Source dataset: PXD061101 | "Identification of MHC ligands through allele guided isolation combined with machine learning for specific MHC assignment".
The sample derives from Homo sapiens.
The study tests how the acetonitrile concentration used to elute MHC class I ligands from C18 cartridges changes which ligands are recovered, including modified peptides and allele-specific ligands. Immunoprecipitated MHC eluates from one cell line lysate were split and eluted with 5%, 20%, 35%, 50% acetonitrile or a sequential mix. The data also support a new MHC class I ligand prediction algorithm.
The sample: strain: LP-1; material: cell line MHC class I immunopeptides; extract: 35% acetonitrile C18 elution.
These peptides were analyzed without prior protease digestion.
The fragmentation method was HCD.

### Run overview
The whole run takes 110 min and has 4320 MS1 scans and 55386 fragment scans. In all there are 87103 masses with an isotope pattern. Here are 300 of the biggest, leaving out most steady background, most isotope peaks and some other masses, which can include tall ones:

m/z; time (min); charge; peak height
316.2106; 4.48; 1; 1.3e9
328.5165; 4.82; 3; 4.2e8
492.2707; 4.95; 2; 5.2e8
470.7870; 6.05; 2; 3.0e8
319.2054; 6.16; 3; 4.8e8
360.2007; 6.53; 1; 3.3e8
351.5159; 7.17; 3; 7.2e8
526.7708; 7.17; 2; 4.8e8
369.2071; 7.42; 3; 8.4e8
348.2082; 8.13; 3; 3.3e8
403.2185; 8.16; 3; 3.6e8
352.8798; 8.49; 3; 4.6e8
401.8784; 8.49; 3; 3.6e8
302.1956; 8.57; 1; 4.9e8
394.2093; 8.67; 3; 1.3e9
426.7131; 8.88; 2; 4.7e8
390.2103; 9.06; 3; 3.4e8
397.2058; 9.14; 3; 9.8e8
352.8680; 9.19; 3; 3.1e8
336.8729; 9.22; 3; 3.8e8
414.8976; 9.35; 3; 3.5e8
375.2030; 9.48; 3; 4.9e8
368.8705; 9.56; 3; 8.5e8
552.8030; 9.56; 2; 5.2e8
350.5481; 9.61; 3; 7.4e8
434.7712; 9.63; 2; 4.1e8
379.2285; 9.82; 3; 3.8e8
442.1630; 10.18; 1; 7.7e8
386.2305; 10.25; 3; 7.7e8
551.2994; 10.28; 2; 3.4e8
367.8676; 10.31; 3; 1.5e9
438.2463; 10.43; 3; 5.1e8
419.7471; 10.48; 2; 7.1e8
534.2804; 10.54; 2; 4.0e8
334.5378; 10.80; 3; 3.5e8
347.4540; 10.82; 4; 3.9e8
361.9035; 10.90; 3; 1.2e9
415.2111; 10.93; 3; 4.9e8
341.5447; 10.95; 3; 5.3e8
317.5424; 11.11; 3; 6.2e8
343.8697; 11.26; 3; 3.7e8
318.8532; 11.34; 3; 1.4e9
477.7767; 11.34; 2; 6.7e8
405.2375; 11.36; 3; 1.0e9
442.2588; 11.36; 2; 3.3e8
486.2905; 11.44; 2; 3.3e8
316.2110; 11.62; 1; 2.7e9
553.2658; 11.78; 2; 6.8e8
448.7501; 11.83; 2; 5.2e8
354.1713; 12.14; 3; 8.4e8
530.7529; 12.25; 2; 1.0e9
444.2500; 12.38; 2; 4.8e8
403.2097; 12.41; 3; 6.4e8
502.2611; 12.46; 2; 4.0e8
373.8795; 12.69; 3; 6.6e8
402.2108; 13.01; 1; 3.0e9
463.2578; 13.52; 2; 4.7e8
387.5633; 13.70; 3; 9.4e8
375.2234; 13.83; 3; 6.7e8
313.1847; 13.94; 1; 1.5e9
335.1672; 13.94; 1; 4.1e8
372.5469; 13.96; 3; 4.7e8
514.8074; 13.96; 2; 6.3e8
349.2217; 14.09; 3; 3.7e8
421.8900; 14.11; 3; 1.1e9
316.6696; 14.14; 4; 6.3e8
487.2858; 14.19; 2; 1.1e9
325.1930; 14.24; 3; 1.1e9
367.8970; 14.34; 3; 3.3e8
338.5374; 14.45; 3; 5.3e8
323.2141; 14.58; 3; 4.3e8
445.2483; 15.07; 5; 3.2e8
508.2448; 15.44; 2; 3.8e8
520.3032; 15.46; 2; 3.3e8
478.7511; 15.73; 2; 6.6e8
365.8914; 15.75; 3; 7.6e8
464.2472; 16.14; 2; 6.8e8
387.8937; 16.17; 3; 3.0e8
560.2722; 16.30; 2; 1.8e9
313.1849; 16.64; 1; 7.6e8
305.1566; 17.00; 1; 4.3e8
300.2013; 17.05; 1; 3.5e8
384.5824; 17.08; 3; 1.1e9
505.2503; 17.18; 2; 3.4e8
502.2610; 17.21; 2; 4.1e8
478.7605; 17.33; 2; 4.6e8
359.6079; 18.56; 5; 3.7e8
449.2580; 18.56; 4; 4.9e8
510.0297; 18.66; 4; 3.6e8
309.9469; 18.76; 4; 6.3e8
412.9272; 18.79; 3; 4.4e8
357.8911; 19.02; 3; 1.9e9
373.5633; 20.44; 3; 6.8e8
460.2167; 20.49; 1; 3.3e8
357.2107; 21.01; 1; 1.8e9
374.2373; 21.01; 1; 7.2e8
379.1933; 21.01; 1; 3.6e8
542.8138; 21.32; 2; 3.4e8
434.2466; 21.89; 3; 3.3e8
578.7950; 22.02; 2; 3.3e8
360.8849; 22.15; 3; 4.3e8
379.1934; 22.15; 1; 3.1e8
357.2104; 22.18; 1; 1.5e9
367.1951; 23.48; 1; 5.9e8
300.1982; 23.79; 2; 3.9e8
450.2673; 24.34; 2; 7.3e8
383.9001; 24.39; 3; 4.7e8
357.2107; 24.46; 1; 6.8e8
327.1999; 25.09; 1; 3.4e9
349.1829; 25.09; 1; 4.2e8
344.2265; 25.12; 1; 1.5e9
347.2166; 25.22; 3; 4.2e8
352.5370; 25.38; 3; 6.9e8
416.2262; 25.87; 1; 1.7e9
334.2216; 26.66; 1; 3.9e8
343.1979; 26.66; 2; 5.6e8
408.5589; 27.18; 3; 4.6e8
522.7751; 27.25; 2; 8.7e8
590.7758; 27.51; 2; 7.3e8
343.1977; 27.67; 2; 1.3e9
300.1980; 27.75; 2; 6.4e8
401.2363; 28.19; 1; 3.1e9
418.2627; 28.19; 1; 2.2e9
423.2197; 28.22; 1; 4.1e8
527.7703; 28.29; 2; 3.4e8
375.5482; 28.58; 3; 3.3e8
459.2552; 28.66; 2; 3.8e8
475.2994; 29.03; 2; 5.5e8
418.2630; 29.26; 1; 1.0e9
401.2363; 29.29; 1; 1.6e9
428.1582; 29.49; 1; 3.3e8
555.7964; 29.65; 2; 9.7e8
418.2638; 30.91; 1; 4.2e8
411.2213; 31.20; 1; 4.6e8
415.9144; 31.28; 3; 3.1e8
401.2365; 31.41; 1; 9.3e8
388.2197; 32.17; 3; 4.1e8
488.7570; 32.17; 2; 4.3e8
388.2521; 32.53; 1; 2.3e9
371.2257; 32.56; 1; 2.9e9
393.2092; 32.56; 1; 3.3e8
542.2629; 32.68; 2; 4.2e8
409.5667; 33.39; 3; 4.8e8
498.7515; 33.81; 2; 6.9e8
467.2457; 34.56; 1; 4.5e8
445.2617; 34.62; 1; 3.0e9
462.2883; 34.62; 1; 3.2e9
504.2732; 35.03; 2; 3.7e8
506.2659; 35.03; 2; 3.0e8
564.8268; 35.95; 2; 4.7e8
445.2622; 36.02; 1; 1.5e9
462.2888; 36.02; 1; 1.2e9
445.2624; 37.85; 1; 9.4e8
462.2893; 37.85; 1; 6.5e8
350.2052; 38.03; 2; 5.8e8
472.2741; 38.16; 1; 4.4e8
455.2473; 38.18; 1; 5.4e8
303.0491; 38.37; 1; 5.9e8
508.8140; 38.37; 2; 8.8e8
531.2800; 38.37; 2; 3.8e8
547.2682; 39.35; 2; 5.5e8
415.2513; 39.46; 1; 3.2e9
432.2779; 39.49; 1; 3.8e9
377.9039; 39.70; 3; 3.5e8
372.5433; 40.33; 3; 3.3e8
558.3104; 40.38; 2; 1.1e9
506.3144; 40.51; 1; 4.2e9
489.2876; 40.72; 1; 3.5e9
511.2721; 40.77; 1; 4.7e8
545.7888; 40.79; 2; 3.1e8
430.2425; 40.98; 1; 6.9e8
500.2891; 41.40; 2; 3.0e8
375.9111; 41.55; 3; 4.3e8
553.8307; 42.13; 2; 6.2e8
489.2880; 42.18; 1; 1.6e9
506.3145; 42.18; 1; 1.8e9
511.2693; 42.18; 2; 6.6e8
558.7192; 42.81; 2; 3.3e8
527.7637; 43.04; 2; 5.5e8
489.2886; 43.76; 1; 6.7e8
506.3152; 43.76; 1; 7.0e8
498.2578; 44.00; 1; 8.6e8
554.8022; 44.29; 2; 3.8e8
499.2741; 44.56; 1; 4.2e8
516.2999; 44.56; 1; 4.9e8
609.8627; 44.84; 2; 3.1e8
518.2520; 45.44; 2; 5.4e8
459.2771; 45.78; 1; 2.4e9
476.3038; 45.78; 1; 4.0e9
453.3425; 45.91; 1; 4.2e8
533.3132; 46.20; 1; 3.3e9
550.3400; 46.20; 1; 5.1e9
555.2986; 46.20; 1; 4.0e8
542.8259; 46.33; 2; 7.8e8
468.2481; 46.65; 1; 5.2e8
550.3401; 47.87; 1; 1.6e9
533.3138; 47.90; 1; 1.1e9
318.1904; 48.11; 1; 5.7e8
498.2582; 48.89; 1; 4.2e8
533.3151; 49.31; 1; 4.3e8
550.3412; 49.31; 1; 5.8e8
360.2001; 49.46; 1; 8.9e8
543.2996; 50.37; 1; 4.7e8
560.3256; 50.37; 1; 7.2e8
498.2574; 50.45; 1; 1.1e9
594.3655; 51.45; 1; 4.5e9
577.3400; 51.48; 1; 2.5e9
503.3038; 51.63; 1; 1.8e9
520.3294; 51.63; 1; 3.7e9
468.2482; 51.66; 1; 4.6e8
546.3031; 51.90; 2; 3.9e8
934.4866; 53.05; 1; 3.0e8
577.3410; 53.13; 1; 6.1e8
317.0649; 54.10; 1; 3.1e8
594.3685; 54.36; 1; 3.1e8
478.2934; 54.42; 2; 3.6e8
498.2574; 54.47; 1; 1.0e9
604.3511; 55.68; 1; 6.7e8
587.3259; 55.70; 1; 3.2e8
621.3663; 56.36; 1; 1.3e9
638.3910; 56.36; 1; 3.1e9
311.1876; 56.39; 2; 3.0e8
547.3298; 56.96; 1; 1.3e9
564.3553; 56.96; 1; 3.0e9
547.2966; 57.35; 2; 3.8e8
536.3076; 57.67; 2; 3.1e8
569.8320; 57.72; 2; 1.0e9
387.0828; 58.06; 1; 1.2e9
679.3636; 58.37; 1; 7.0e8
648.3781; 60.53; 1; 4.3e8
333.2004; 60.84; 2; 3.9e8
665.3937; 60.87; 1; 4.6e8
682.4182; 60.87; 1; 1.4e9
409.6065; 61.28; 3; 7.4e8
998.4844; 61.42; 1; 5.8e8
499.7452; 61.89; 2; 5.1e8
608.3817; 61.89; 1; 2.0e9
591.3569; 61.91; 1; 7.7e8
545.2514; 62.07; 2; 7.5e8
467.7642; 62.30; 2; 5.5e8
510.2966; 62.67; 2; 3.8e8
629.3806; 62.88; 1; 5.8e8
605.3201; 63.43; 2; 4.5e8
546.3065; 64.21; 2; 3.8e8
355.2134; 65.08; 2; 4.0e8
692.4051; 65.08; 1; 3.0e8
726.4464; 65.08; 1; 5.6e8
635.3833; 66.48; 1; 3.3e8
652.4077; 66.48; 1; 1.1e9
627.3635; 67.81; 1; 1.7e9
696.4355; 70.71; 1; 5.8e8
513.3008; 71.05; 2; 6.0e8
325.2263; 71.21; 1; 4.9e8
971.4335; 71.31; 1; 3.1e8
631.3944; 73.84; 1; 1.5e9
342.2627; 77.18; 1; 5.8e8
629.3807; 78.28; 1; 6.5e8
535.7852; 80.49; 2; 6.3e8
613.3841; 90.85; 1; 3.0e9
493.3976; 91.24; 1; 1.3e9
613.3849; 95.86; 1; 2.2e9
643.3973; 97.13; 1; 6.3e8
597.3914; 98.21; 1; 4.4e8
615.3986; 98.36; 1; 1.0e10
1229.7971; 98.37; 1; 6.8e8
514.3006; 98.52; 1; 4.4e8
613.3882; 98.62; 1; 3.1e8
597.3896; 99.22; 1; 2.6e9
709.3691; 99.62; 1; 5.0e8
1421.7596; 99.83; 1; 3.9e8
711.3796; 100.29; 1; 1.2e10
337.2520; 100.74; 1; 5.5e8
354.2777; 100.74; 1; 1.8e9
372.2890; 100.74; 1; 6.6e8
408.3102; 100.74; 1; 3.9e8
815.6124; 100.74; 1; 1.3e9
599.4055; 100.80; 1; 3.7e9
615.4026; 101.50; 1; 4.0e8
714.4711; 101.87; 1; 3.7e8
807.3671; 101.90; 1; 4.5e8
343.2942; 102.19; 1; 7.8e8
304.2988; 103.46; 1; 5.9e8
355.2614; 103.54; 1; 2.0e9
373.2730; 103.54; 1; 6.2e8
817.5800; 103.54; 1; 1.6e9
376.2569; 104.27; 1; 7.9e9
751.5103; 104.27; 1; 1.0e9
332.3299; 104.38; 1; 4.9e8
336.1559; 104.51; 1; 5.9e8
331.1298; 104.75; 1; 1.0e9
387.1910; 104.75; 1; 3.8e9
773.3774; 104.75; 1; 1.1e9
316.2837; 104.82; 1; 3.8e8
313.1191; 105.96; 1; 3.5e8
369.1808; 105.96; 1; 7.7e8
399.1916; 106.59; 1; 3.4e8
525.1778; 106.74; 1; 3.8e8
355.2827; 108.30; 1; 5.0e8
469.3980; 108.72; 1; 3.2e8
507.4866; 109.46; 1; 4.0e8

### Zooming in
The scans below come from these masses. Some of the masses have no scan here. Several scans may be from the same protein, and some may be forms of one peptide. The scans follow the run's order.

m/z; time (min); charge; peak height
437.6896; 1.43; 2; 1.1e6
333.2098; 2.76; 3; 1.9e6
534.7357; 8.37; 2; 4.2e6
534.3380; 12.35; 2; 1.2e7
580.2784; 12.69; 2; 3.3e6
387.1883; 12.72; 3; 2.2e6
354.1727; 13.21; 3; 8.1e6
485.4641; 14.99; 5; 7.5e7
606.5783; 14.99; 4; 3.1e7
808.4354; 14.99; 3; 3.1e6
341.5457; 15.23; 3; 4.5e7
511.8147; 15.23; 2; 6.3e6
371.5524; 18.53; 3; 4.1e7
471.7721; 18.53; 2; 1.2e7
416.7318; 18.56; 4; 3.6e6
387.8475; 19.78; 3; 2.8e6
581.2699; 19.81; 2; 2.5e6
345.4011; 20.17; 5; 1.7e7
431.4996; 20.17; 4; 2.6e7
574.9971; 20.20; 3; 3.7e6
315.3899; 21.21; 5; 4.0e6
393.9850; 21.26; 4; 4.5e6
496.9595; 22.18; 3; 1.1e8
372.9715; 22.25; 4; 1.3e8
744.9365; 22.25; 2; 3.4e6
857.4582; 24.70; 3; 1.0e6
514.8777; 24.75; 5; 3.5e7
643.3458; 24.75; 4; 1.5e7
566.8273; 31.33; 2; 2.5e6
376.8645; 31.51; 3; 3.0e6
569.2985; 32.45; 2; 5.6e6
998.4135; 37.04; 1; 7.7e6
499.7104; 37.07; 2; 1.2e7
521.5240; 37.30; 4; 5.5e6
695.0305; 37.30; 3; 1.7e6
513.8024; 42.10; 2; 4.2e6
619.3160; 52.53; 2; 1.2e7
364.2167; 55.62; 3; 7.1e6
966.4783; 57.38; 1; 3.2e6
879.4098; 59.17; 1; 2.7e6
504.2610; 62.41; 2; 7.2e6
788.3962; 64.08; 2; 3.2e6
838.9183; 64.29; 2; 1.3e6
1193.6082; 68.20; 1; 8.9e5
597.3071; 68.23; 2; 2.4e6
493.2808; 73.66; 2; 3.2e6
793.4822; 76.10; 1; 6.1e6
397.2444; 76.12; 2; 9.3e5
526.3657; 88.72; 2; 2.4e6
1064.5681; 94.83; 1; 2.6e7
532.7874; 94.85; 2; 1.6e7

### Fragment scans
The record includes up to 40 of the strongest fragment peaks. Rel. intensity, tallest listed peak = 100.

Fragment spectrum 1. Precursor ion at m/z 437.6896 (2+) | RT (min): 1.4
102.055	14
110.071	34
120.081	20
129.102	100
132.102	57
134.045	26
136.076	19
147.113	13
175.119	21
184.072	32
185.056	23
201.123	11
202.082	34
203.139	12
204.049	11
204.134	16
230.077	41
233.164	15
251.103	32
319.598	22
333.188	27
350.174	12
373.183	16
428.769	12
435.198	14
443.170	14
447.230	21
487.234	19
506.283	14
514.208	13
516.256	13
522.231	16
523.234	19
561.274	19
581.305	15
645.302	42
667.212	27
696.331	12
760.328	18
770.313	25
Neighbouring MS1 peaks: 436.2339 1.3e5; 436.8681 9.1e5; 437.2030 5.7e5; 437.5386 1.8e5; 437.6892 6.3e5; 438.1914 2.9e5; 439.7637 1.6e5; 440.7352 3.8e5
Interpreted peaks: imm(H) = 110.07 | y1+ = 132.10 | a2+ = 202.08 | y2+ = 203.14 | b2+ = 230.08 | y3+ = 350.17 | int GTHM(ox) = 443.17 | y4+ = 487.23 | y6-CH4SO+ = 581.31 | y6+ = 645.30 | y7-CH4SO+ = 696.33 | y7+ = 760.33
Proposed sequence: NDGTHM(ox)AL - 99%
Further peaks fit a co-eluting peptide: DYRSPENNGTR, 3+, precursor 436.87. Ions: y1+ = 175.12 | y3+ = 333.19 | b3+ = 435.20 | y4+ = 447.23 | b4+ = 522.23 | y5+ = 561.27

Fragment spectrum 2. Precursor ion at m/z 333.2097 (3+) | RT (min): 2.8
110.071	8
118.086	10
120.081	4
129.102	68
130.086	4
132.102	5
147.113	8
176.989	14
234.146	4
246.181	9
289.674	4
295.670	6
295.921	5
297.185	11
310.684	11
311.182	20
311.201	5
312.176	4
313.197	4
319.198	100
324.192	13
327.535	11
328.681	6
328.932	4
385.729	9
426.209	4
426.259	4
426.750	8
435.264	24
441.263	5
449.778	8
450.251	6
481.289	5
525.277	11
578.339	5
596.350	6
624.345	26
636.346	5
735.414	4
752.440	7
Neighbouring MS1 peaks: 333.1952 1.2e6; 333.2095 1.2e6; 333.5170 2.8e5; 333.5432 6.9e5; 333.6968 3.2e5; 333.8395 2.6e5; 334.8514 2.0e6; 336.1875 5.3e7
Interpreted peaks: -
Proposed sequence: no peptide assigned

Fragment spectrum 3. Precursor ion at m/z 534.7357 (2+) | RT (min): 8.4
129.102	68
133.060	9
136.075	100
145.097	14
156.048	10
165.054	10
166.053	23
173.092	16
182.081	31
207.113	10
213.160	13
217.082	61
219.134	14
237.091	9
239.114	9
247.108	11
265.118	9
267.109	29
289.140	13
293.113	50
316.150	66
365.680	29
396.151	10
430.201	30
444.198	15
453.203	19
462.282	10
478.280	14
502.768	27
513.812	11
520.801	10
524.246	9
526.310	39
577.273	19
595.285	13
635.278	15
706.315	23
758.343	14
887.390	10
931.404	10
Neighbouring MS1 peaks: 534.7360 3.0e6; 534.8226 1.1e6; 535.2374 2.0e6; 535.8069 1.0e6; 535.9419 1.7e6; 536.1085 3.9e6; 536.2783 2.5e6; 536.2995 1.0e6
Interpreted peaks: imm(Y) = 136.08 | y1+ = 182.08 | a2+ = 239.11 | b2+ = 267.11 | b5-H2O++ = 289.14 | y2-H2O+ = 293.11 | b3+ = 396.15 | b7++ = 444.20 | b4+ = 524.25 | b5-H2O+ = 577.27 | b5+ = 595.29 | b6+ = 758.34 | b7+ = 887.39 | y7+ = 931.40
Proposed sequence: HEEKAYEY - 99%

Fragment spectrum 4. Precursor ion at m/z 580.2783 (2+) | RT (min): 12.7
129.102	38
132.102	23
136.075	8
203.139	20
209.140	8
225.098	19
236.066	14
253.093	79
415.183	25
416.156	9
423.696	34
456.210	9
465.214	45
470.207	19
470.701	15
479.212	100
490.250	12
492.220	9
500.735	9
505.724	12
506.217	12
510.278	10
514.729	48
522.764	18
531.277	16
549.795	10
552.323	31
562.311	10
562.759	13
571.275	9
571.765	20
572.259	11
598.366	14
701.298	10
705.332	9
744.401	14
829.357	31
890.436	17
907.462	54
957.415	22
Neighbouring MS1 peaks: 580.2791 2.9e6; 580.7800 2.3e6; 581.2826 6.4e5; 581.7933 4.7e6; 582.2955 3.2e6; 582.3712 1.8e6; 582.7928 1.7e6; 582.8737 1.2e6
Interpreted peaks: y1+ = 132.10 | imm(Y) = 136.08 | y2+ = 203.14 | a2+ = 225.10 | b2+ = 253.09 | b6++ = 415.18 | b3+ = 416.16 | b7-H2O++ = 470.21 | b7-NH3++ = 470.70 | b7++ = 479.21 | b8-H2O++ = 505.72 | b8-NH3++ = 506.22 | b8++ = 514.73 | y8++ = 522.76 | parent-H2O++ = 571.28 | parent-NH3++ = 571.77 | b4+ = 572.26 | b5+ = 701.30 | y6+ = 744.40 | b6+ = 829.36 | y7-NH3+ = 890.44 | y7+ = 907.46 | b7+ = 957.42
Proposed sequence: DHYREQQAL - 99%

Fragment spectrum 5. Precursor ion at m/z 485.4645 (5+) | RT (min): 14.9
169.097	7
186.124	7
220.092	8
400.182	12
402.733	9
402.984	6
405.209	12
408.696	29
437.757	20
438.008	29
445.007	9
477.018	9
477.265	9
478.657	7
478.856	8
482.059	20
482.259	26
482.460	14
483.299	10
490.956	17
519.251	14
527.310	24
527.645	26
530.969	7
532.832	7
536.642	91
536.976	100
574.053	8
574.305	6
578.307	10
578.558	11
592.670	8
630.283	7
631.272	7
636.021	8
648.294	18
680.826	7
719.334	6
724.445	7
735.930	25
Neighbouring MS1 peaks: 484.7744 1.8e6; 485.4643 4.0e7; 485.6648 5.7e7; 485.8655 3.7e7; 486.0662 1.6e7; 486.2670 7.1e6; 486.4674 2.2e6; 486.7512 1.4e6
Interpreted peaks: int PA = 169.10 | int GK = 186.12 | y2+ = 220.09 | y8-NH3++ = 400.18 | y4+ = 405.21 | y8++ = 408.70 | parent-NH3^5 = 482.06 | parent-NH3^5 M+1 = 482.26 | parent-NH3^5 M+2 = 482.46 | b8++ = 483.30 | b12+++ = 490.96 | y5+ = 519.25 | b9++ = 532.83 | b13+++ = 536.64 | b13+++ M+1 = 536.98 | b15+++ = 592.67 | y6-H2O+ = 630.28 | y6-NH3+ = 631.27 | y6+ = 648.29 | y7+ = 719.33 | b6+ = 724.45 | b12++ = 735.93
Proposed sequence: IQRTPKIQVYSRHPAENGKSN - 99%

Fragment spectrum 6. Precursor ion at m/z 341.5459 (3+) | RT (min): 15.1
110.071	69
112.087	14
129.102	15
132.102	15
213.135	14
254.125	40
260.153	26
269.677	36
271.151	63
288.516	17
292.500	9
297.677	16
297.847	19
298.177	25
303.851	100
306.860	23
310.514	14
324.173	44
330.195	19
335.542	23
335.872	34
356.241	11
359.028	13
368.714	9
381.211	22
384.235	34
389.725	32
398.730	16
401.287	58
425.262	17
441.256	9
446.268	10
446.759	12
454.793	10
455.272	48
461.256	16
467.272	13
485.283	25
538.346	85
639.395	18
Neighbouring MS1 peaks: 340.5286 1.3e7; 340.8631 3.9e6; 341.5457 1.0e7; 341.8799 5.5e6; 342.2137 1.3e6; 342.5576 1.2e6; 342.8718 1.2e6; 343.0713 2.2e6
Interpreted peaks: imm(H) = 110.07 | imm(R-NH3) = 112.09 | y1+ = 132.10 | b2-NH3+ = 254.13 | y4++ = 269.68 | b2+ = 271.15 | parent-H2O+++ = 335.54 | parent-NH3+++ = 335.87 | a3+ = 356.24 | b6-NH3++ = 381.21 | b3+ = 384.24 | b6++ = 389.73 | y3+ = 401.29 | b7++ = 446.27 | y7++ = 454.79 | b4-H2O+ = 467.27 | b4+ = 485.28 | y4+ = 538.35 | y5+ = 639.40
Proposed sequence: NRLTHRLL - 99%

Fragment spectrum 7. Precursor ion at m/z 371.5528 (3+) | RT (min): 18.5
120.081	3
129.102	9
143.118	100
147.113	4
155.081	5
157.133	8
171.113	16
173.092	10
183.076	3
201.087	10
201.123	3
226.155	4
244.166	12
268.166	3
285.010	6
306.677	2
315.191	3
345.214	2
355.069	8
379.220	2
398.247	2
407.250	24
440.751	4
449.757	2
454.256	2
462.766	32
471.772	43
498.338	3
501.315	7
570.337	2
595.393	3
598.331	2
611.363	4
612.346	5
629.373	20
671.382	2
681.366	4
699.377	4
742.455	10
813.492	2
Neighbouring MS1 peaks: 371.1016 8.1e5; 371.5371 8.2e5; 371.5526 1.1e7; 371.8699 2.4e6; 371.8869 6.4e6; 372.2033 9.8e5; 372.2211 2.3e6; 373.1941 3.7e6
Interpreted peaks: y1-H2O+ = 129.10 | a2+ = 143.12 | y1+ = 147.11 | b2+ = 171.11 | int EA-CO = 173.09 | int EA-H2O = 183.08 | int EA = 201.09 | y2-H2O+ = 226.16 | y2+ = 244.17 | y5-NH3++ = 306.68 | y5++ = 315.19 | y3+ = 345.21 | y7-H2O++ = 398.25 | y7++ = 407.25 | y8-H2O++ = 462.77 | y8++ = 471.77 | y4+ = 501.32 | y5-H2O+ = 611.36 | y5+ = 629.37 | y6+ = 742.46 | y7+ = 813.49
Proposed sequence: GLEAIQRTPK - 99%

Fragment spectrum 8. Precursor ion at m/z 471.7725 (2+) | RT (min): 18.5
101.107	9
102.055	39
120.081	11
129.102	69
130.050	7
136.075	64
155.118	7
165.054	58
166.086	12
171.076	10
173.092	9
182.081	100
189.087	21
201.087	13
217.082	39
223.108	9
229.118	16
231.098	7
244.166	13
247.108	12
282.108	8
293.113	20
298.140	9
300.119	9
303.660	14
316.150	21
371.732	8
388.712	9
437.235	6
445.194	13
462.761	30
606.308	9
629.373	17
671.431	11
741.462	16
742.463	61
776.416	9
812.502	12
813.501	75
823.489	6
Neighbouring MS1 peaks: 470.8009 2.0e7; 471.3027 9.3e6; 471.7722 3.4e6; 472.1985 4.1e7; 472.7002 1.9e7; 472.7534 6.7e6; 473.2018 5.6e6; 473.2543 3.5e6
Compared with scan 7, this peptide measures about 170.11 Da lighter. The peaks in common include scan 7's y2+, y5+, y6+ and y7+.
Interpreted peaks: imm(K) = 101.11 | a1+ = 102.06 | y1-H2O+ = 129.10 | a2+ = 173.09 | b2+ = 201.09 | y2+ = 244.17 | y6++ = 371.73 | y5+ = 629.37 | y6+ = 742.46 | y7+ = 813.50
Proposed sequence: EAIQRTPK - 95%

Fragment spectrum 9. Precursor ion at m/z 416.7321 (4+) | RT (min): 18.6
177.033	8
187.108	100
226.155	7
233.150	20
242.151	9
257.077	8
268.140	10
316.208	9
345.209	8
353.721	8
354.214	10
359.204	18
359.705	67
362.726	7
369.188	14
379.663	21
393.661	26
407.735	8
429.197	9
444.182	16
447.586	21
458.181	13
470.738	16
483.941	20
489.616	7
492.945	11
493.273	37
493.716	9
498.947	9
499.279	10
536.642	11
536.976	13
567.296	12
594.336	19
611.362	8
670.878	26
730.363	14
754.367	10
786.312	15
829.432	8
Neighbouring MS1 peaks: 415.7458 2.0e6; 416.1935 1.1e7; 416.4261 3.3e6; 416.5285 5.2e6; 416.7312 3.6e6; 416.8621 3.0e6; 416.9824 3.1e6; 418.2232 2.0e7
Interpreted peaks: y2+ = 187.11 | int PK = 226.16 | int IQ = 242.15 | b2+ = 268.14 | b6-H2O++ = 345.21 | b6++ = 354.21 | b3+ = 369.19 | b11+++ = 447.59 | y8-NH3++ = 470.74 | b12+++ = 493.27 | y5+ = 567.30 | b5+ = 594.34 | b11++ = 670.88 | y6+ = 730.36 | y7+ = 829.43
Proposed sequence: (pyro)-QRTPKIQVYSRHPA - 99%

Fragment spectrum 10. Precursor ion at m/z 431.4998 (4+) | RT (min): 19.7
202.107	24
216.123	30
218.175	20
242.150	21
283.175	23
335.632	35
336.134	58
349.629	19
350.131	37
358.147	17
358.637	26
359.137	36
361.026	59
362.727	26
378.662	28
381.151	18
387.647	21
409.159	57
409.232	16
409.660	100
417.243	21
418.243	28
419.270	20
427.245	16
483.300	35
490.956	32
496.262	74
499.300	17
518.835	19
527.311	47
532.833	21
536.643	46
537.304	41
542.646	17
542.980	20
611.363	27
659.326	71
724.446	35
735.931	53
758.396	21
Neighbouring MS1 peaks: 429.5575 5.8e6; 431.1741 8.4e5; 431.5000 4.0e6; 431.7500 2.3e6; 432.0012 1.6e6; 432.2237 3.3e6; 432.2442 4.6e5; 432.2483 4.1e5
Relative to scan 5, the neutral mass is about 700.32 Da lighter. The peaks in common include scan 5's b6+, b8++, b9++, b12++, b12+++ and b13+++.
Interpreted peaks: b2+ = 242.15 | b6++ = 362.73 | y3+ = 409.23 | b7++ = 419.27 | parent-NH3++++ = 427.25 | b8++ = 483.30 | b12+++ = 490.96 | y4+ = 496.26 | b4+ = 499.30 | b9++ = 532.83 | b13+++ = 536.64 | y13+++ = 537.30 | y5+ = 659.33 | b6+ = 724.45 | b12++ = 735.93 | y6+ = 758.40
Proposed sequence: IQRTPKIQVYSRHP - 99%

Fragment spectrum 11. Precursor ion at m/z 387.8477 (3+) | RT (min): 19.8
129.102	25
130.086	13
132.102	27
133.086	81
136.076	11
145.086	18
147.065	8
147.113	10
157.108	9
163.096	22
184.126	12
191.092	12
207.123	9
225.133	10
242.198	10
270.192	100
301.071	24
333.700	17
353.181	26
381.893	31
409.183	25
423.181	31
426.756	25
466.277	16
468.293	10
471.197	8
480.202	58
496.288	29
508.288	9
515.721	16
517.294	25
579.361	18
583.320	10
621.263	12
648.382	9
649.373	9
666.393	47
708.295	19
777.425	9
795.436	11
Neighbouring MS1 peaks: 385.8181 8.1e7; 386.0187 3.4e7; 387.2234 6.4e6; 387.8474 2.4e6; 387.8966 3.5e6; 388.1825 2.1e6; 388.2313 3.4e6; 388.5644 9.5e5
Interpreted peaks: y1+ = 132.10 | b7++ = 423.18 | b8-H2O++ = 471.20 | b8++ = 480.20 | b9++ = 515.72 | b5+ = 621.26 | b6+ = 708.30
Proposed sequence: DRFSDSHNAL - 99%
Further peaks fit a co-eluting peptide: RLPESLRYK, 3+, precursor 387.90. Ions: y1+ = 147.11 | b2+ = 270.19 | y3+ = 466.28 | b4+ = 496.29 | y4+ = 579.36 | b5+ = 583.32 | y5+ = 666.39 | y6+ = 795.44

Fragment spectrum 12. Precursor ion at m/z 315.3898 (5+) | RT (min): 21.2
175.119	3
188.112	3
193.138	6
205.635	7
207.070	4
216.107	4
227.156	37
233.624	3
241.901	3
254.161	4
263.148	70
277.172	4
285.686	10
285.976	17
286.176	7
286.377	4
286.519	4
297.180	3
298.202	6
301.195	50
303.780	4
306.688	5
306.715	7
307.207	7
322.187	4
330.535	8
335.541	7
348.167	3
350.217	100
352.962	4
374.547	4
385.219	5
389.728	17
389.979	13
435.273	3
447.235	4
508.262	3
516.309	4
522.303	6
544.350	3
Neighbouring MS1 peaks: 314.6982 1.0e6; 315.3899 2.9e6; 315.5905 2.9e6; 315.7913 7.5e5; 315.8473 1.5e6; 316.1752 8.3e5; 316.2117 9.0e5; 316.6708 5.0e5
Interpreted peaks: b3++ = 205.64 | b2+ = 254.16 | b4++ = 263.15 | y2+ = 322.19 | y8+++ = 350.22 | y3+ = 435.27 | b4-NH3+ = 508.26 | y8-NH3++ = 516.31 | y4+ = 522.30
Proposed sequence: RPRDTRRISLRF - 99%

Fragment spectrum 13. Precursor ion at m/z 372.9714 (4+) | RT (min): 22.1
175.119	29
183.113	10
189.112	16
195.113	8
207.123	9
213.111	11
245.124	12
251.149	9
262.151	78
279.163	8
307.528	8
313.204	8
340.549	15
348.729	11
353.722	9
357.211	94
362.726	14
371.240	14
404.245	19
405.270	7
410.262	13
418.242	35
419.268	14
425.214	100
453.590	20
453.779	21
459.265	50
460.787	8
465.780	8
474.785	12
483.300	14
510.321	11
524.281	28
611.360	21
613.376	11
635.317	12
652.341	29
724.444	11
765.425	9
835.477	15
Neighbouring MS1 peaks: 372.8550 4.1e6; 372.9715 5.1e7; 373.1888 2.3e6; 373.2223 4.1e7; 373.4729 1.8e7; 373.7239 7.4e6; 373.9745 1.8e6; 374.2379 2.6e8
Against scan 10, the neutral mass is about 234.11 Da lighter. Recurring here: scan 10's b6+, b6++, b7++ and b8++. Shifted by that mass, divided by the ion's charge: that scan's y3+ to 175.12 (y1+ here), y4+ to 262.15 (y2+ here), y5+ to 425.21 (y3+ here), y6+ to 524.28 (y4+ here), y13+++ to 459.27 (y11+++ here).
Interpreted peaks: y1+ = 175.12 | y3++ = 213.11 | y2-NH3+ = 245.12 | y2+ = 262.15 | b6-H2O++ = 353.72 | b6++ = 362.73 | b7-H2O++ = 410.26 | b7++ = 419.27 | y3+ = 425.21 | y11+++ = 459.27 | b8-NH3++ = 474.79 | b8++ = 483.30 | y4+ = 524.28 | y5-NH3+ = 635.32 | y5+ = 652.34 | b6+ = 724.44 | y6+ = 765.43
Proposed sequence: IQRTPKIQVYSR - 99%

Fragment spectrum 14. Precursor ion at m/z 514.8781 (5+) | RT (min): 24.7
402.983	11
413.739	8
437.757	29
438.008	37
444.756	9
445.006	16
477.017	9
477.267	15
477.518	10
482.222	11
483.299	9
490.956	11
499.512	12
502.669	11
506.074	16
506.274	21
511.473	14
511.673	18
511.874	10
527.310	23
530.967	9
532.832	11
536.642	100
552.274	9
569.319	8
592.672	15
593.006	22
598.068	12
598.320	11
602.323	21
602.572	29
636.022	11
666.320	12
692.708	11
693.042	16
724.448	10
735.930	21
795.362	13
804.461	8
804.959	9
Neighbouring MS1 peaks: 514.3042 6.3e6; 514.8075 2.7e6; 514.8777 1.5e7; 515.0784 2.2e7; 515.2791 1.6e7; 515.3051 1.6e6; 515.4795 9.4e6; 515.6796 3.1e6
Against scan 5, the neutral mass is about 147.07 Da heavier. The peaks in common include scan 5's b6+, b8++, b9++, b12++, b12+++, b13+++ and b15+++. Moved by the same mass: scan 5's y4+ to 552.27 (y5+ here), y5+ to 666.32 (y6+ here), y6+ to 795.36 (y7+ here).
Interpreted peaks: b8++ = 483.30 | b12+++ = 490.96 | int VYSR = 506.27 | parent-NH3^5 = 511.47 | parent-NH3^5 M+1 = 511.67 | parent-NH3^5 M+2 = 511.87 | b9++ = 532.83 | b13+++ = 536.64 | y5+ = 552.27 | b15+++ = 592.67 | b15+++ M+1 = 593.01 | y6+ = 666.32 | b18+++ = 692.71 | b18+++ M+1 = 693.04 | b6+ = 724.45 | b12++ = 735.93 | y7+ = 795.36 | b13++ = 804.46 | b13++ M+1 = 804.96
Proposed sequence: IQRTPKIQVYSRHPAENGKSNF - 90%

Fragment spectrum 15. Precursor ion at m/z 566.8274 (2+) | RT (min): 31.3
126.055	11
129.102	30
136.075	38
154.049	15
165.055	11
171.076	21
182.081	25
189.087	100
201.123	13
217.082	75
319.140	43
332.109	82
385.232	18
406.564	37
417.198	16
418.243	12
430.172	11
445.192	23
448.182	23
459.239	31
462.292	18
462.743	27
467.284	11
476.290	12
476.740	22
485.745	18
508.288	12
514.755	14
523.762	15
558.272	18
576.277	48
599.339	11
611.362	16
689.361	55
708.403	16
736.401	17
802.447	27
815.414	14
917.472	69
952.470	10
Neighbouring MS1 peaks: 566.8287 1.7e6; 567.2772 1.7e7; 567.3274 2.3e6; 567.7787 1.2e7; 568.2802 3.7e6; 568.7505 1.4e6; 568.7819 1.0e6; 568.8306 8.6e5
Interpreted peaks: imm(Y) = 136.08 | y1+ = 182.08 | b7-NH3++ = 418.24 | b8-H2O++ = 467.28 | b8++ = 476.29 | b5+ = 611.36
Proposed sequence: QRTPKIQVY - 90%
Further peaks fit a co-eluting peptide: SEDLLKEHY, 2+, precursor 567.28. Ions: b2+ = 217.08 | y2+ = 319.14 | b3+ = 332.11 | b4+ = 445.19 | y3+ = 448.18 | y4+ = 576.28 | y5+ = 689.36 | y6+ = 802.45 | b7+ = 815.41 | y7+ = 917.47 | b8+ = 952.47

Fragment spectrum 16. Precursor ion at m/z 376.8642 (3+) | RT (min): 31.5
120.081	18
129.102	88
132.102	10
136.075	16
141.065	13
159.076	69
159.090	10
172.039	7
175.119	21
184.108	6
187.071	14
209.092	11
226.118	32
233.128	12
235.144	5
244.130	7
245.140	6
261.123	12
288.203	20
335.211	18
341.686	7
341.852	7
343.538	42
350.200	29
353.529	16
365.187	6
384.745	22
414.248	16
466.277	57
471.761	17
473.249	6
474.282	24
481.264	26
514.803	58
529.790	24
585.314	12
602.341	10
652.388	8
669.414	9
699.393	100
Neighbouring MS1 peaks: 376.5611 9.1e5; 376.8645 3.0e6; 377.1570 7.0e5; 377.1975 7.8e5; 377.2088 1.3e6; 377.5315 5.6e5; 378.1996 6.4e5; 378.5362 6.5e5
Interpreted peaks: a2+ = 159.08 | imm(W) = 159.09 | y1+ = 175.12 | b2+ = 187.07 | y2+ = 288.20 | y5-NH3++ = 341.69 | y5++ = 350.20 | y6++ = 414.25 | y7++ = 471.76 | y3+ = 474.28 | y4-NH3+ = 585.31 | y4+ = 602.34 | y5+ = 699.39
Proposed sequence: DADKPQWLR - 99%

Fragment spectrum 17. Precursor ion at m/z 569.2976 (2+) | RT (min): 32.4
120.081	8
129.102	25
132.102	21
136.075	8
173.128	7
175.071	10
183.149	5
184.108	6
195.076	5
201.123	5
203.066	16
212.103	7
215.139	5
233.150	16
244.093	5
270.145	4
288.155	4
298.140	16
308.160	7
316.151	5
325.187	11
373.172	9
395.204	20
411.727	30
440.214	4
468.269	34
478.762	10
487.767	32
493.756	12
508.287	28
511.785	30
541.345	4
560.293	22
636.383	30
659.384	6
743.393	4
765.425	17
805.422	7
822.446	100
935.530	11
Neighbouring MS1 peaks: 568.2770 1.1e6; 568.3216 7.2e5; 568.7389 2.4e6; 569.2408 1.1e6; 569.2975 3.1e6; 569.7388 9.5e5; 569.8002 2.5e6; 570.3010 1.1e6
Interpreted peaks: imm(Y) = 136.08 | int SI-CO = 173.13 | a2+ = 175.07 | int SI = 201.12 | b2+ = 203.07 | a3+ = 288.16 | b3-H2O+ = 298.14 | b3+ = 316.15 | b4+ = 373.17 | y3+ = 395.20 | y7++ = 411.73 | y8++ = 468.27 | b9++ = 478.76 | y4+ = 508.29 | y9++ = 511.79 | parent-H2O++ = 560.29 | y5+ = 636.38 | b7+ = 743.39 | y6+ = 765.43 | y7-NH3+ = 805.42 | y7+ = 822.45 | y8+ = 935.53
Proposed sequence: DSIGEKLGRY - 99%

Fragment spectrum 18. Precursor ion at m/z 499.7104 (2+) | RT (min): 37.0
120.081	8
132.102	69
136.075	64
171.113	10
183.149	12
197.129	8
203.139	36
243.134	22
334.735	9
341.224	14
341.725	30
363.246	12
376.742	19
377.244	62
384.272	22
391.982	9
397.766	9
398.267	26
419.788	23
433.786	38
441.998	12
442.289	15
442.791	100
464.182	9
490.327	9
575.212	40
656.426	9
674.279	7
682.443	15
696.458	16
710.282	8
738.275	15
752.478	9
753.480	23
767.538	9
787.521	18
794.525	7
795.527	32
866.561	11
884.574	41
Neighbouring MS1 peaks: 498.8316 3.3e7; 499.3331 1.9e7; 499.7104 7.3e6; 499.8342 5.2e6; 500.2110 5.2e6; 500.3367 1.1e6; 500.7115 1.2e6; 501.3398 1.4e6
Interpreted peaks: y1+ = 132.10 | imm(Y) = 136.08 | y2-H2O+ = 243.13 | b5+ = 575.21 | b6-CH4SO+ = 674.28 | a6+ = 710.28 | b6+ = 738.28
Proposed sequence: M(ox)PSDQYEL - 90%

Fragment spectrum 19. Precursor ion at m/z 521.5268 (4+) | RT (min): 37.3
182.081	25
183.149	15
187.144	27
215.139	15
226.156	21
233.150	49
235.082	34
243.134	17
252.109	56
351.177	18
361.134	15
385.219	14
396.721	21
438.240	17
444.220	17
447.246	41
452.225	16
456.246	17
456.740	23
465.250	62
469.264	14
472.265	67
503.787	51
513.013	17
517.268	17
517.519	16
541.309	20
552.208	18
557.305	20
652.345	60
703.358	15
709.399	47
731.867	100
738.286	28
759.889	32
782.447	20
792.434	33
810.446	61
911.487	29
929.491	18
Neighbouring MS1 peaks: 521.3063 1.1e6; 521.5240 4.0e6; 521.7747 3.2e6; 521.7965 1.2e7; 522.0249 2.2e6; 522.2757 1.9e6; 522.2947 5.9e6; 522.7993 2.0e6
Interpreted peaks: b2-NH3+ = 235.08 | b2+ = 252.11 | b3+ = 351.18 | y5-NH3++ = 361.13 | b4+ = 452.23 | parent-NH3++++ = 517.27 | parent-NH3++++ M+1 = 517.52 | y4+ = 552.21 | b6+ = 652.35 | y5+ = 738.29 | y12++ = 759.89
Proposed sequence: NHVTLSQPKIVKWDRDM(ox) - 90%

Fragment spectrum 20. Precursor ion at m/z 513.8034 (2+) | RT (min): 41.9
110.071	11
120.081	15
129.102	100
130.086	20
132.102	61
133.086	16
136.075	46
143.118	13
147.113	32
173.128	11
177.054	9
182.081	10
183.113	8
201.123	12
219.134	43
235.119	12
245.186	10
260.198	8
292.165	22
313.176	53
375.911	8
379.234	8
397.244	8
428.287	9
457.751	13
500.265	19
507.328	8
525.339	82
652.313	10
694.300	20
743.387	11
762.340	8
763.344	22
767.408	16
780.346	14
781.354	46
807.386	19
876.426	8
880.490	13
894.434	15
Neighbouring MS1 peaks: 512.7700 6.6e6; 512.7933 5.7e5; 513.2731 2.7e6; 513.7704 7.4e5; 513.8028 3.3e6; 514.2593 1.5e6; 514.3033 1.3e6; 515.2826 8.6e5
Interpreted peaks: y1-H2O+ = 129.10 | y1-NH3+ = 130.09 | imm(Y) = 136.08 | y1+ = 147.11 | a2+ = 183.11 | y2+ = 260.20 | int PPAL = 379.23 | y4+ = 428.29 | y5+ = 525.34 | b7+ = 767.41 | b8+ = 880.49
Proposed sequence: (pyro)-QVYKPPALK - 99%

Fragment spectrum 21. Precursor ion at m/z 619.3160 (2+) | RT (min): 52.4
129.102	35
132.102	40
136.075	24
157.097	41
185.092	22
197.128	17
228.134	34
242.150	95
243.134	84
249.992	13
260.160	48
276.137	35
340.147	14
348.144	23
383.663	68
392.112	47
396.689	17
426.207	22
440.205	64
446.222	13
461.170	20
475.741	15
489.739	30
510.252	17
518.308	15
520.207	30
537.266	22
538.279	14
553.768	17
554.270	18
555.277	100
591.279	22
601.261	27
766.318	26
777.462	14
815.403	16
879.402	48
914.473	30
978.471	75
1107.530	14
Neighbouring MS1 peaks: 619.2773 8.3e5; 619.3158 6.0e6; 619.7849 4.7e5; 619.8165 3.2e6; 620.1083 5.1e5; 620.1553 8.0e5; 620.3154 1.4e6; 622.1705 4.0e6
Interpreted peaks: y1+ = 132.10 | a2+ = 157.10 | b2+ = 185.09 | int VQ = 228.13 | y2-H2O+ = 242.15 | y2-NH3+ = 243.13 | y2+ = 260.16 | b6++ = 348.14 | b7++ = 383.66 | b8++ = 440.21 | b4+ = 461.17 | b9++ = 489.74 | int PHALV = 518.31 | b10++ = 553.77 | b10++ M+1 = 554.27 | b7+ = 766.32 | y7+ = 777.46 | b8-CH4SO+ = 815.40 | b8+ = 879.40 | b9-CH4SO+ = 914.47 | b9+ = 978.47
Proposed sequence: SPM(ox)EPHALVQL - 99%

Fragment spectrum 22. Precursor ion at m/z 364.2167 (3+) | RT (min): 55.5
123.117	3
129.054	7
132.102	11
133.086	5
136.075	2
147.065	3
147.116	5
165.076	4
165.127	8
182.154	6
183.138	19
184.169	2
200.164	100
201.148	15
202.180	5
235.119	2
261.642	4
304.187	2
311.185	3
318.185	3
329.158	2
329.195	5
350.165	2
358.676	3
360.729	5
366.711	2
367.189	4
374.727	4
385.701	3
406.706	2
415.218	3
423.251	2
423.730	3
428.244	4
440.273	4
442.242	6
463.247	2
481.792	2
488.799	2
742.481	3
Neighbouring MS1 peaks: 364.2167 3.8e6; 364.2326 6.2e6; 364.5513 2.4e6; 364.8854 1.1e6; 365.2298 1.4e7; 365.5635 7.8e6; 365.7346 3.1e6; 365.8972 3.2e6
Interpreted peaks: y1+ = 132.10 | b6-NH3++ = 358.68 | b6++ = 367.19 | b7-NH3++ = 415.22 | b7++ = 423.73 | y7++ = 440.27 | y8++ = 488.80 | y6+ = 742.48
Proposed sequence: NPHDIRLIL - 70%; NPHDIRLLL - 20%
Leucine and isoleucine cannot be told apart here.

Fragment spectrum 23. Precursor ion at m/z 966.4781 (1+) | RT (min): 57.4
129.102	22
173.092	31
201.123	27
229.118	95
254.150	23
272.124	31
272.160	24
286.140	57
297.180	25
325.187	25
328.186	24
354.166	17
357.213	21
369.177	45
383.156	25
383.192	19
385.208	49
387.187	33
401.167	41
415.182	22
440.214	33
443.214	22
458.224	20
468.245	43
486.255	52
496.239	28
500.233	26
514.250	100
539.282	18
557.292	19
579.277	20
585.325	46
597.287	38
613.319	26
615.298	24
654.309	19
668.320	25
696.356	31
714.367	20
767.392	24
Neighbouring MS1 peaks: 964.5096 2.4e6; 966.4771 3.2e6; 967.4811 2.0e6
Interpreted peaks: a2+ = 201.12 | b2+ = 229.12 | int GLT-H2O = 254.15 | int VDG = 272.12 | int GLT = 272.16 | int DGL = 286.14 | b3+ = 328.19 | y3+ = 354.17 | int VDGL = 385.21 | int DGLT = 387.19 | int EVDG = 401.17 | b4+ = 443.21 | b5+ = 500.23 | a6+ = 585.33 | b6+ = 613.32 | b7-H2O+ = 696.36 | b7+ = 714.37 | b8-H2O+ = 767.39
Proposed sequence: VEVDGLTAY - 75%; EVDGLTAYV - 20%
More than one sequence is compatible with the scan.

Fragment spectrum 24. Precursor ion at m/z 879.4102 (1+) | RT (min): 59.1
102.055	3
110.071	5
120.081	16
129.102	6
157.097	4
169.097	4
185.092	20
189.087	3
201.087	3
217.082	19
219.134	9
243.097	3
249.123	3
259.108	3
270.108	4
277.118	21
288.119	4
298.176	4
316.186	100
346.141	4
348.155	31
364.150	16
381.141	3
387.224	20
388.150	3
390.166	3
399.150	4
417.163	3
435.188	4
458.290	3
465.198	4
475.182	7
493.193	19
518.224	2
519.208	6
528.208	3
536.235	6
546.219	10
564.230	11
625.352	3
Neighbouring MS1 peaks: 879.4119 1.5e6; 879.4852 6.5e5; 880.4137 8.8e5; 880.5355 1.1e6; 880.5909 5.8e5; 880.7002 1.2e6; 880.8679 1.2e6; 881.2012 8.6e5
Interpreted peaks: a1+ = 102.06 | imm(F) = 120.08 | int AP = 169.10 | int SE-CO = 189.09 | int EA = 201.09 | int SE = 217.08 | y2+ = 219.13 | a2+ = 249.12 | int SEA-H2O = 270.11 | b2+ = 277.12 | int SEA = 288.12 | y3-H2O+ = 298.18 | y3+ = 316.19 | b3+ = 364.15 | y4+ = 387.22 | int FSEA = 435.19 | a4+ = 465.20 | b4-H2O+ = 475.18 | b4+ = 493.19 | a5+ = 536.24 | b5-H2O+ = 546.22 | b5+ = 564.23
Proposed sequence: EFSEAPLS - 75%; SEFEAPSL - 15%
More than one sequence is compatible with the scan.

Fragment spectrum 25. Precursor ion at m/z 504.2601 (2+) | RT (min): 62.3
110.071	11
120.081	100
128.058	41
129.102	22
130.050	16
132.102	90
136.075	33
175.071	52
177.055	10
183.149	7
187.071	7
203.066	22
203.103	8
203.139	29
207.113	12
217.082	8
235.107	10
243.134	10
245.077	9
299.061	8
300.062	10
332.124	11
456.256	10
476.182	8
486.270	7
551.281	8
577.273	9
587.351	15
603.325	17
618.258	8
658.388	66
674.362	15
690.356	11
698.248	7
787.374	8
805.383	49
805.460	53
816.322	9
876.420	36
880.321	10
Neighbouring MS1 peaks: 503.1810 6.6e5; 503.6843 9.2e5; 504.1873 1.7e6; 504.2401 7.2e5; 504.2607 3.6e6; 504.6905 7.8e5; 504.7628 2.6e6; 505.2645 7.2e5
Interpreted peaks: imm(F) = 120.08 | y1+ = 132.10 | a2+ = 175.07 | int DA = 187.07 | b2+ = 203.07 | y2+ = 203.14 | int SF-CO = 207.11 | int SF = 235.11 | b3-H2O+ = 332.12 | int ARLD = 456.26 | b5+ = 577.27 | y5+ = 587.35 | y6+ = 658.39 | b6+ = 690.36 | b7-H2O+ = 787.37 | b7+ = 805.38 | y7+ = 805.46 | b8+ = 876.42
Proposed sequence: DSFARLDAL - 99%

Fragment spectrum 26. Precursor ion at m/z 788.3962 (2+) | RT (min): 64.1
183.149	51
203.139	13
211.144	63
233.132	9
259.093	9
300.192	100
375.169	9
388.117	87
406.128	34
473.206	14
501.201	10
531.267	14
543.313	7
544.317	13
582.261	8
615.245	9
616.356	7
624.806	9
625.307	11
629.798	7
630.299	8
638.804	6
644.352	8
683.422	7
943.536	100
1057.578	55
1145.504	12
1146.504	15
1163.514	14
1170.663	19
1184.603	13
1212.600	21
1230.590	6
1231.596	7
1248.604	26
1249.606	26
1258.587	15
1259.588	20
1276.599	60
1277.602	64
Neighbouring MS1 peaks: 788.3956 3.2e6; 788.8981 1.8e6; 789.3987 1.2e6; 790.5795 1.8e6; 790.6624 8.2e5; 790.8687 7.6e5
Interpreted peaks: int LP-CO = 183.15 | y2+ = 203.14 | int LP = 211.14 | b2+ = 259.09 | y3+ = 300.19 | int M(ox)IN = 375.17 | b3-H2O+ = 388.12 | b3+ = 406.13 | b4-H2O+ = 501.20 | int NPYR = 531.27 | b9++ = 582.26 | b5-H2O+ = 615.25 | b10-H2O++ = 629.80 | b10-H2O++ M+1 = 630.30 | b10++ = 638.80 | int PYRNL = 644.35 | y6+ = 683.42 | y8+ = 943.54 | y9+ = 1057.58 | b9-H2O+ = 1145.50 | b9-H2O+ M+1 = 1146.50 | b9+ = 1163.51 | y10+ = 1170.66 | b10-CH4SO+ = 1212.60 | a10+ = 1248.60 | a10+ M+1 = 1249.61 | b10-H2O+ = 1258.59 | b10-H2O+ M+1 = 1259.59 | b10+ = 1276.60 | b10+ M+1 = 1277.60
Proposed sequence: EEM(ox)INPYRNLPLA - 99%

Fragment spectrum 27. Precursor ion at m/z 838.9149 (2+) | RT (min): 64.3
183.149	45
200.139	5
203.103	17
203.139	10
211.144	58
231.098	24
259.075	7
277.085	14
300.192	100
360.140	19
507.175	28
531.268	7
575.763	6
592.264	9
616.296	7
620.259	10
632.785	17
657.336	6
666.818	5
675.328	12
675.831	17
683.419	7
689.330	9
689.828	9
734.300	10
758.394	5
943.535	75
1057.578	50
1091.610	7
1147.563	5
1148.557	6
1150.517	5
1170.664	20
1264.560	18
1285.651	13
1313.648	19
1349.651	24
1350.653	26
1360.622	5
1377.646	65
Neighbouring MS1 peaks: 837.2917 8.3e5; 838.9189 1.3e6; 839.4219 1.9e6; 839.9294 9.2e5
Against scan 26, this peptide measures about 101.04 Da heavier. Shared peaks include that scan's y2+, y3+, y6+, y8+, y9+ and y10+. Shifted by that mass, divided by the ion's charge: scan 26's b2+ to 360.14 (b3+ here), b3+ to 507.18 (b4+ here), b9+ to 1264.56 (b10+ here), b9++ to 632.79 (b10++ here), b10+ to 1377.65 (b11+ here).
Interpreted peaks: int LP-CO = 183.15 | a2+ = 203.10 | y2+ = 203.14 | int LP = 211.14 | b2+ = 231.10 | int EM(ox)-H2O = 259.08 | int EM(ox) = 277.09 | y3+ = 300.19 | b3+ = 360.14 | b4+ = 507.18 | int NPYR = 531.27 | b9++ = 575.76 | a5+ = 592.26 | b5+ = 620.26 | b10++ = 632.79 | y6+ = 683.42 | b11++ = 689.33 | b11++ M+1 = 689.83 | b6+ = 734.30 | y8+ = 943.54 | y9+ = 1057.58 | b9+ = 1150.52 | y10+ = 1170.66 | b10+ = 1264.56 | b11-CH4SO+ = 1313.65 | a11+ = 1349.65 | a11+ M+1 = 1350.65 | b11-NH3+ = 1360.62 | b11+ = 1377.65
Proposed sequence: TEEM(ox)INPYRNLPLA - 90%

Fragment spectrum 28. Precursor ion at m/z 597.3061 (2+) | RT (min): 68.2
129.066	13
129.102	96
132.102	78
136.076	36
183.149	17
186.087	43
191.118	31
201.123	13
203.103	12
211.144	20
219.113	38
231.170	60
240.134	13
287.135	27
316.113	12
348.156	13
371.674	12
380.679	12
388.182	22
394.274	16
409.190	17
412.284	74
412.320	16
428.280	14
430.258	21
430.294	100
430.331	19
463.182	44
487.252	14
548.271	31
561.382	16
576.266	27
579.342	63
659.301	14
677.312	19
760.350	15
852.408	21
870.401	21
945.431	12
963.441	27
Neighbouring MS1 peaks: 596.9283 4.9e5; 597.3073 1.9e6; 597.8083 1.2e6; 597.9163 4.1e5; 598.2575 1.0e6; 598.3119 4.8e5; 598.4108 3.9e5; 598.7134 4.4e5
Interpreted peaks: y1+ = 132.10 | a2+ = 191.12 | b2+ = 219.11 | y2+ = 231.17 | int TGQ = 287.14 | int AED = 316.11 | b3+ = 348.16 | int TTGQ = 388.18 | b4+ = 463.18 | a5+ = 548.27 | b5+ = 576.27 | b6-H2O+ = 659.30 | b6+ = 677.31 | b7-H2O+ = 760.35 | b9-H2O+ = 945.43 | b9+ = 963.44
Proposed sequence: FAEDITTGQVL - 99%

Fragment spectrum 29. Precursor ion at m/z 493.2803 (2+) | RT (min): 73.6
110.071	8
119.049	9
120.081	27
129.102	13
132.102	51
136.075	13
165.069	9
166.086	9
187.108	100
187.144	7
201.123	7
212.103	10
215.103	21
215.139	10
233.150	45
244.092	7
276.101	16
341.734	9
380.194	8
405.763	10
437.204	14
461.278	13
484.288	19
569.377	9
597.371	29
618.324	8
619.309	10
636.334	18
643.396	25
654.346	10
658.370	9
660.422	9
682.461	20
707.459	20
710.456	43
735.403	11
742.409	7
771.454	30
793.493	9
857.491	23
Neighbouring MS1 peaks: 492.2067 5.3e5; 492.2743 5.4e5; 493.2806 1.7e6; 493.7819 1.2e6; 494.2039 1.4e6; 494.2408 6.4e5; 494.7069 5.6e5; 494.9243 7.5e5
Interpreted peaks: y1+ = 132.10 | y2-H2O+ = 215.14 | y2+ = 233.15 | b4-NH3+ = 437.20 | b6-H2O+ = 636.33 | b6+ = 654.35 | b7-H2O+ = 735.40 | y8+ = 857.49
Proposed sequence: QPIDVTVTL - 99%

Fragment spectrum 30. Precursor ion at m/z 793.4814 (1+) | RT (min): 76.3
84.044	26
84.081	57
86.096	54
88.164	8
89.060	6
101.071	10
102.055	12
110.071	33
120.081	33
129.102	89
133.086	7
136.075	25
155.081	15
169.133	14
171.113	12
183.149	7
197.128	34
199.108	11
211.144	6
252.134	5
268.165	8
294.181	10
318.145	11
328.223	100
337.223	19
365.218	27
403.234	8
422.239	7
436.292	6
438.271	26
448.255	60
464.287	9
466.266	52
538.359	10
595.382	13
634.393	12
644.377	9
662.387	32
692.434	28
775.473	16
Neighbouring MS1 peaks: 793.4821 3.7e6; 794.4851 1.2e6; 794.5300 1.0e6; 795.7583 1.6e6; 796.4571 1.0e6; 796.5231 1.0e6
Interpreted peaks: imm(L/I) = 86.10 | int PG = 155.08 | int PV-CO = 169.13 | a2+ = 171.11 | int PL-CO = 183.15 | int PV = 197.13 | b2+ = 199.11 | int PL = 211.14 | int PGP = 252.13 | int GPL = 268.17 | y3+ = 328.22 | int PGPL = 365.22 | a5+ = 438.27 | b5-H2O+ = 448.26 | b5+ = 466.27 | y5+ = 538.36 | y6+ = 595.38 | a7+ = 634.39 | b7-H2O+ = 644.38 | b7+ = 662.39 | y7+ = 692.43 | parent-H2O+ = 775.47
Proposed sequence: TPGPLPVL - 99%

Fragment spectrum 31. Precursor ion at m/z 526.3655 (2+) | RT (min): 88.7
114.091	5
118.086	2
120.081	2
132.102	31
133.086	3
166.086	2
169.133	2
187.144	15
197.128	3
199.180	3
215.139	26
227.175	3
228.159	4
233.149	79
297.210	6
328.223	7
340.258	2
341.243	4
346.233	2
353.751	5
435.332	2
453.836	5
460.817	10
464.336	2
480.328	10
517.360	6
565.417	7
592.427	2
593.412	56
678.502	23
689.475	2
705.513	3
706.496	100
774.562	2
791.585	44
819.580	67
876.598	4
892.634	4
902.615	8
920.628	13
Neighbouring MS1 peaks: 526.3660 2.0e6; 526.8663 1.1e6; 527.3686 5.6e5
Interpreted peaks: y1-H2O+ = 114.09 | y1+ = 132.10 | int IL-CO = 199.18 | y2-H2O+ = 215.14 | int IL = 227.18 | y2+ = 233.15 | b5++ = 297.21 | y3-H2O+ = 328.22 | int ILI = 340.26 | y3+ = 346.23 | b6++ = 353.75 | b8++ = 460.82 | b4+ = 480.33 | parent-H2O++ = 517.36 | a5+ = 565.42 | b5+ = 593.41 | a6+ = 678.50 | b6-NH3+ = 689.48 | b6+ = 706.50 | a7+ = 791.59 | b7+ = 819.58 | a8+ = 892.63 | b8-H2O+ = 902.62 | b8+ = 920.63
Proposed sequence: RPILIIITL - 95%

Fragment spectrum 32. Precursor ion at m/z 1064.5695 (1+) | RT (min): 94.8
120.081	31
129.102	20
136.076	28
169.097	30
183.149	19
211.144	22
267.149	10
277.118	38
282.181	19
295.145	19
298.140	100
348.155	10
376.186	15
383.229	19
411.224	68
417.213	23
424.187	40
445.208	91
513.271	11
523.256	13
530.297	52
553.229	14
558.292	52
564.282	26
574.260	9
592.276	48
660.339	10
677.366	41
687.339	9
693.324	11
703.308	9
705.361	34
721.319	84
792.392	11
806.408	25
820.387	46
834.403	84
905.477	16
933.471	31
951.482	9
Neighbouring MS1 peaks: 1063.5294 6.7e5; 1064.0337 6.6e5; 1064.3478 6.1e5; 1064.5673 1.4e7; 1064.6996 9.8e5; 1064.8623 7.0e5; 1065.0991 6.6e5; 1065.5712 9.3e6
Interpreted peaks: imm(F) = 120.08 | a2+ = 183.15 | b2+ = 211.14 | b3+ = 282.18 | int PAE = 298.14 | int AEF = 348.16 | int FEV = 376.19 | a4+ = 383.23 | b4+ = 411.22 | int EFF = 424.19 | int PAEF = 445.21 | int FFEV = 523.26 | a5+ = 530.30 | int EFFE = 553.23 | b5+ = 558.29 | int PAEFF = 592.28 | a6+ = 677.37 | b6+ = 705.36 | int PAEFFE = 721.32 | a7+ = 806.41 | b7+ = 834.40 | a8+ = 905.48 | b8+ = 933.47 | y8+ = 951.48
Proposed sequence: LPAEFFEVL - 99%

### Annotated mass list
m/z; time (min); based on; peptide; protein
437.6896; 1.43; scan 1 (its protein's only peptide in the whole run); NDGTHM(ox)AL; PLK3 (rests on one peptide)
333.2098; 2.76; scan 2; unknown; -
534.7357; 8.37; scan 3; HEEKAYEY; ZNF655
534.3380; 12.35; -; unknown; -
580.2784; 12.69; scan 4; DHYREQQAL; TP73
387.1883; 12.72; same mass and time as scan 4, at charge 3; DHYREQQAL; TP73
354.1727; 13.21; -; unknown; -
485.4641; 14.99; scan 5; IQRTPKIQVYSRHPAENGKSN; B2M
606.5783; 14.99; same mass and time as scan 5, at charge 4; IQRTPKIQVYSRHPAENGKSN; B2M
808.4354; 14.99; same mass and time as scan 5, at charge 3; IQRTPKIQVYSRHPAENGKSN; B2M
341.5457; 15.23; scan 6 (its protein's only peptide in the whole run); NRLTHRLL; CYFIP2 (rests on one peptide)
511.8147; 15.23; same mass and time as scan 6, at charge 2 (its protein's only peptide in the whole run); NRLTHRLL; CYFIP2 (rests on one peptide)
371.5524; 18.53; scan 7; GLEAIQRTPK; B2M
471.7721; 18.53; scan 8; EAIQRTPK; B2M
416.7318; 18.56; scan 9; (pyro)-QRTPKIQVYSRHPA; B2M
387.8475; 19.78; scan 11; DRFSDSHNAL; NUP210
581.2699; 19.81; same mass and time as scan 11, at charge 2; DRFSDSHNAL; NUP210
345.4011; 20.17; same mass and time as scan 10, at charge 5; IQRTPKIQVYSRHP; B2M
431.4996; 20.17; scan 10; IQRTPKIQVYSRHP; B2M
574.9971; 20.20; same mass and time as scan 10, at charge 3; IQRTPKIQVYSRHP; B2M
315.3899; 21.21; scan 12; RPRDTRRISLRF; PIEZO1
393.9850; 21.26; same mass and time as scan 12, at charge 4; RPRDTRRISLRF; PIEZO1
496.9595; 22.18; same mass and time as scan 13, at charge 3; IQRTPKIQVYSR; B2M
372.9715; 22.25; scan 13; IQRTPKIQVYSR; B2M
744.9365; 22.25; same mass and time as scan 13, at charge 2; IQRTPKIQVYSR; B2M
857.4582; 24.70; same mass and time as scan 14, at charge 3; IQRTPKIQVYSRHPAENGKSNF; B2M
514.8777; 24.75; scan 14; IQRTPKIQVYSRHPAENGKSNF; B2M
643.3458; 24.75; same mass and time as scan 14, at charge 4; IQRTPKIQVYSRHPAENGKSNF; B2M
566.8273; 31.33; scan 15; QRTPKIQVY; B2M
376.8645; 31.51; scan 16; DADKPQWLR; MON2
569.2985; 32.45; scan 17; DSIGEKLGRY; MON2
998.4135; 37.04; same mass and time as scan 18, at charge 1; M(ox)PSDQYEL; NUP210
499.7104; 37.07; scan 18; M(ox)PSDQYEL; NUP210
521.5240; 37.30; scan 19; NHVTLSQPKIVKWDRDM(ox); B2M
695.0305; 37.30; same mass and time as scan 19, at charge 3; NHVTLSQPKIVKWDRDM(ox); B2M
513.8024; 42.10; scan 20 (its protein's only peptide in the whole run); (pyro)-QVYKPPALK; ZC2HC1A (rests on one peptide)
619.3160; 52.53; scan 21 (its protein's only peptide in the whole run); SPM(ox)EPHALVQL; ST14 (rests on one peptide)
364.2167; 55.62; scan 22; NPHDIRLIL (I or L uncertain); RNF19A (or a close relative)
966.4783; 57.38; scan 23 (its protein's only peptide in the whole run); VEVDGLTAY (uncertain); AMDHD2, if the peptide is right (rests on one peptide)
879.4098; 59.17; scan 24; EFSEAPLS (uncertain); -
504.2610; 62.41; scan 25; DSFARLDAL; B3GALT6
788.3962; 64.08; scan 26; EEM(ox)INPYRNLPLA; SLC7A5
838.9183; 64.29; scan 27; TEEM(ox)INPYRNLPLA; SLC7A5
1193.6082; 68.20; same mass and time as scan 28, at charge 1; FAEDITTGQVL; NUP210
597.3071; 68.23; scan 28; FAEDITTGQVL; NUP210
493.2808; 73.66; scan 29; QPIDVTVTL; PIEZO1
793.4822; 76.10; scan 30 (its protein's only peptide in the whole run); TPGPLPVL; CYTL1 (rests on one peptide)
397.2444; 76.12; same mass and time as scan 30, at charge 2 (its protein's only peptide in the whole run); TPGPLPVL; CYTL1 (rests on one peptide)
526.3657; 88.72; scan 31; RPILIIITL; TP73
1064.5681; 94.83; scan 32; LPAEFFEVL; NUP210
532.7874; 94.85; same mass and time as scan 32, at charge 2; LPAEFFEVL; NUP210

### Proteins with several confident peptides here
- Scans 4 and 31: 2 peptides of Tumor protein p73 (TP73, O15350). These scans cover residues 269-277 and 307-315 of its 636 residues.
- Scans 5, 7, 8, 9, 10, 13, 14, 15 and 19: 9 peptides of Beta-2-microglobulin (B2M, P61769). These scans cover residues 17-42 and 103-119 of its 119 residues.
- Scans 11, 18, 28 and 32: 4 peptides of Nuclear pore membrane glycoprotein 210 (NUP210, Q8TEM1). These scans cover residues 97-107, 168-177, 276-283 and 392-400 of its 1887 residues.
- Scans 12 and 29: 2 peptides of Piezo-type mechanosensitive ion channel component 1 (PIEZO1, Q92508). These scans cover residues 1862-1873 and 2206-2214 of its 2521 residues.
- Scans 16 and 17: 2 peptides of Protein MON2 homolog (MON2, Q7Z3U7). These scans cover residues 344-352 and 1213-1222 of its 1717 residues.
- Scans 26 and 27: 2 peptides of Large neutral amino acids transporter small subunit 1 (SLC7A5, Q01650). These scans cover residues 264-277 of its 507 residues.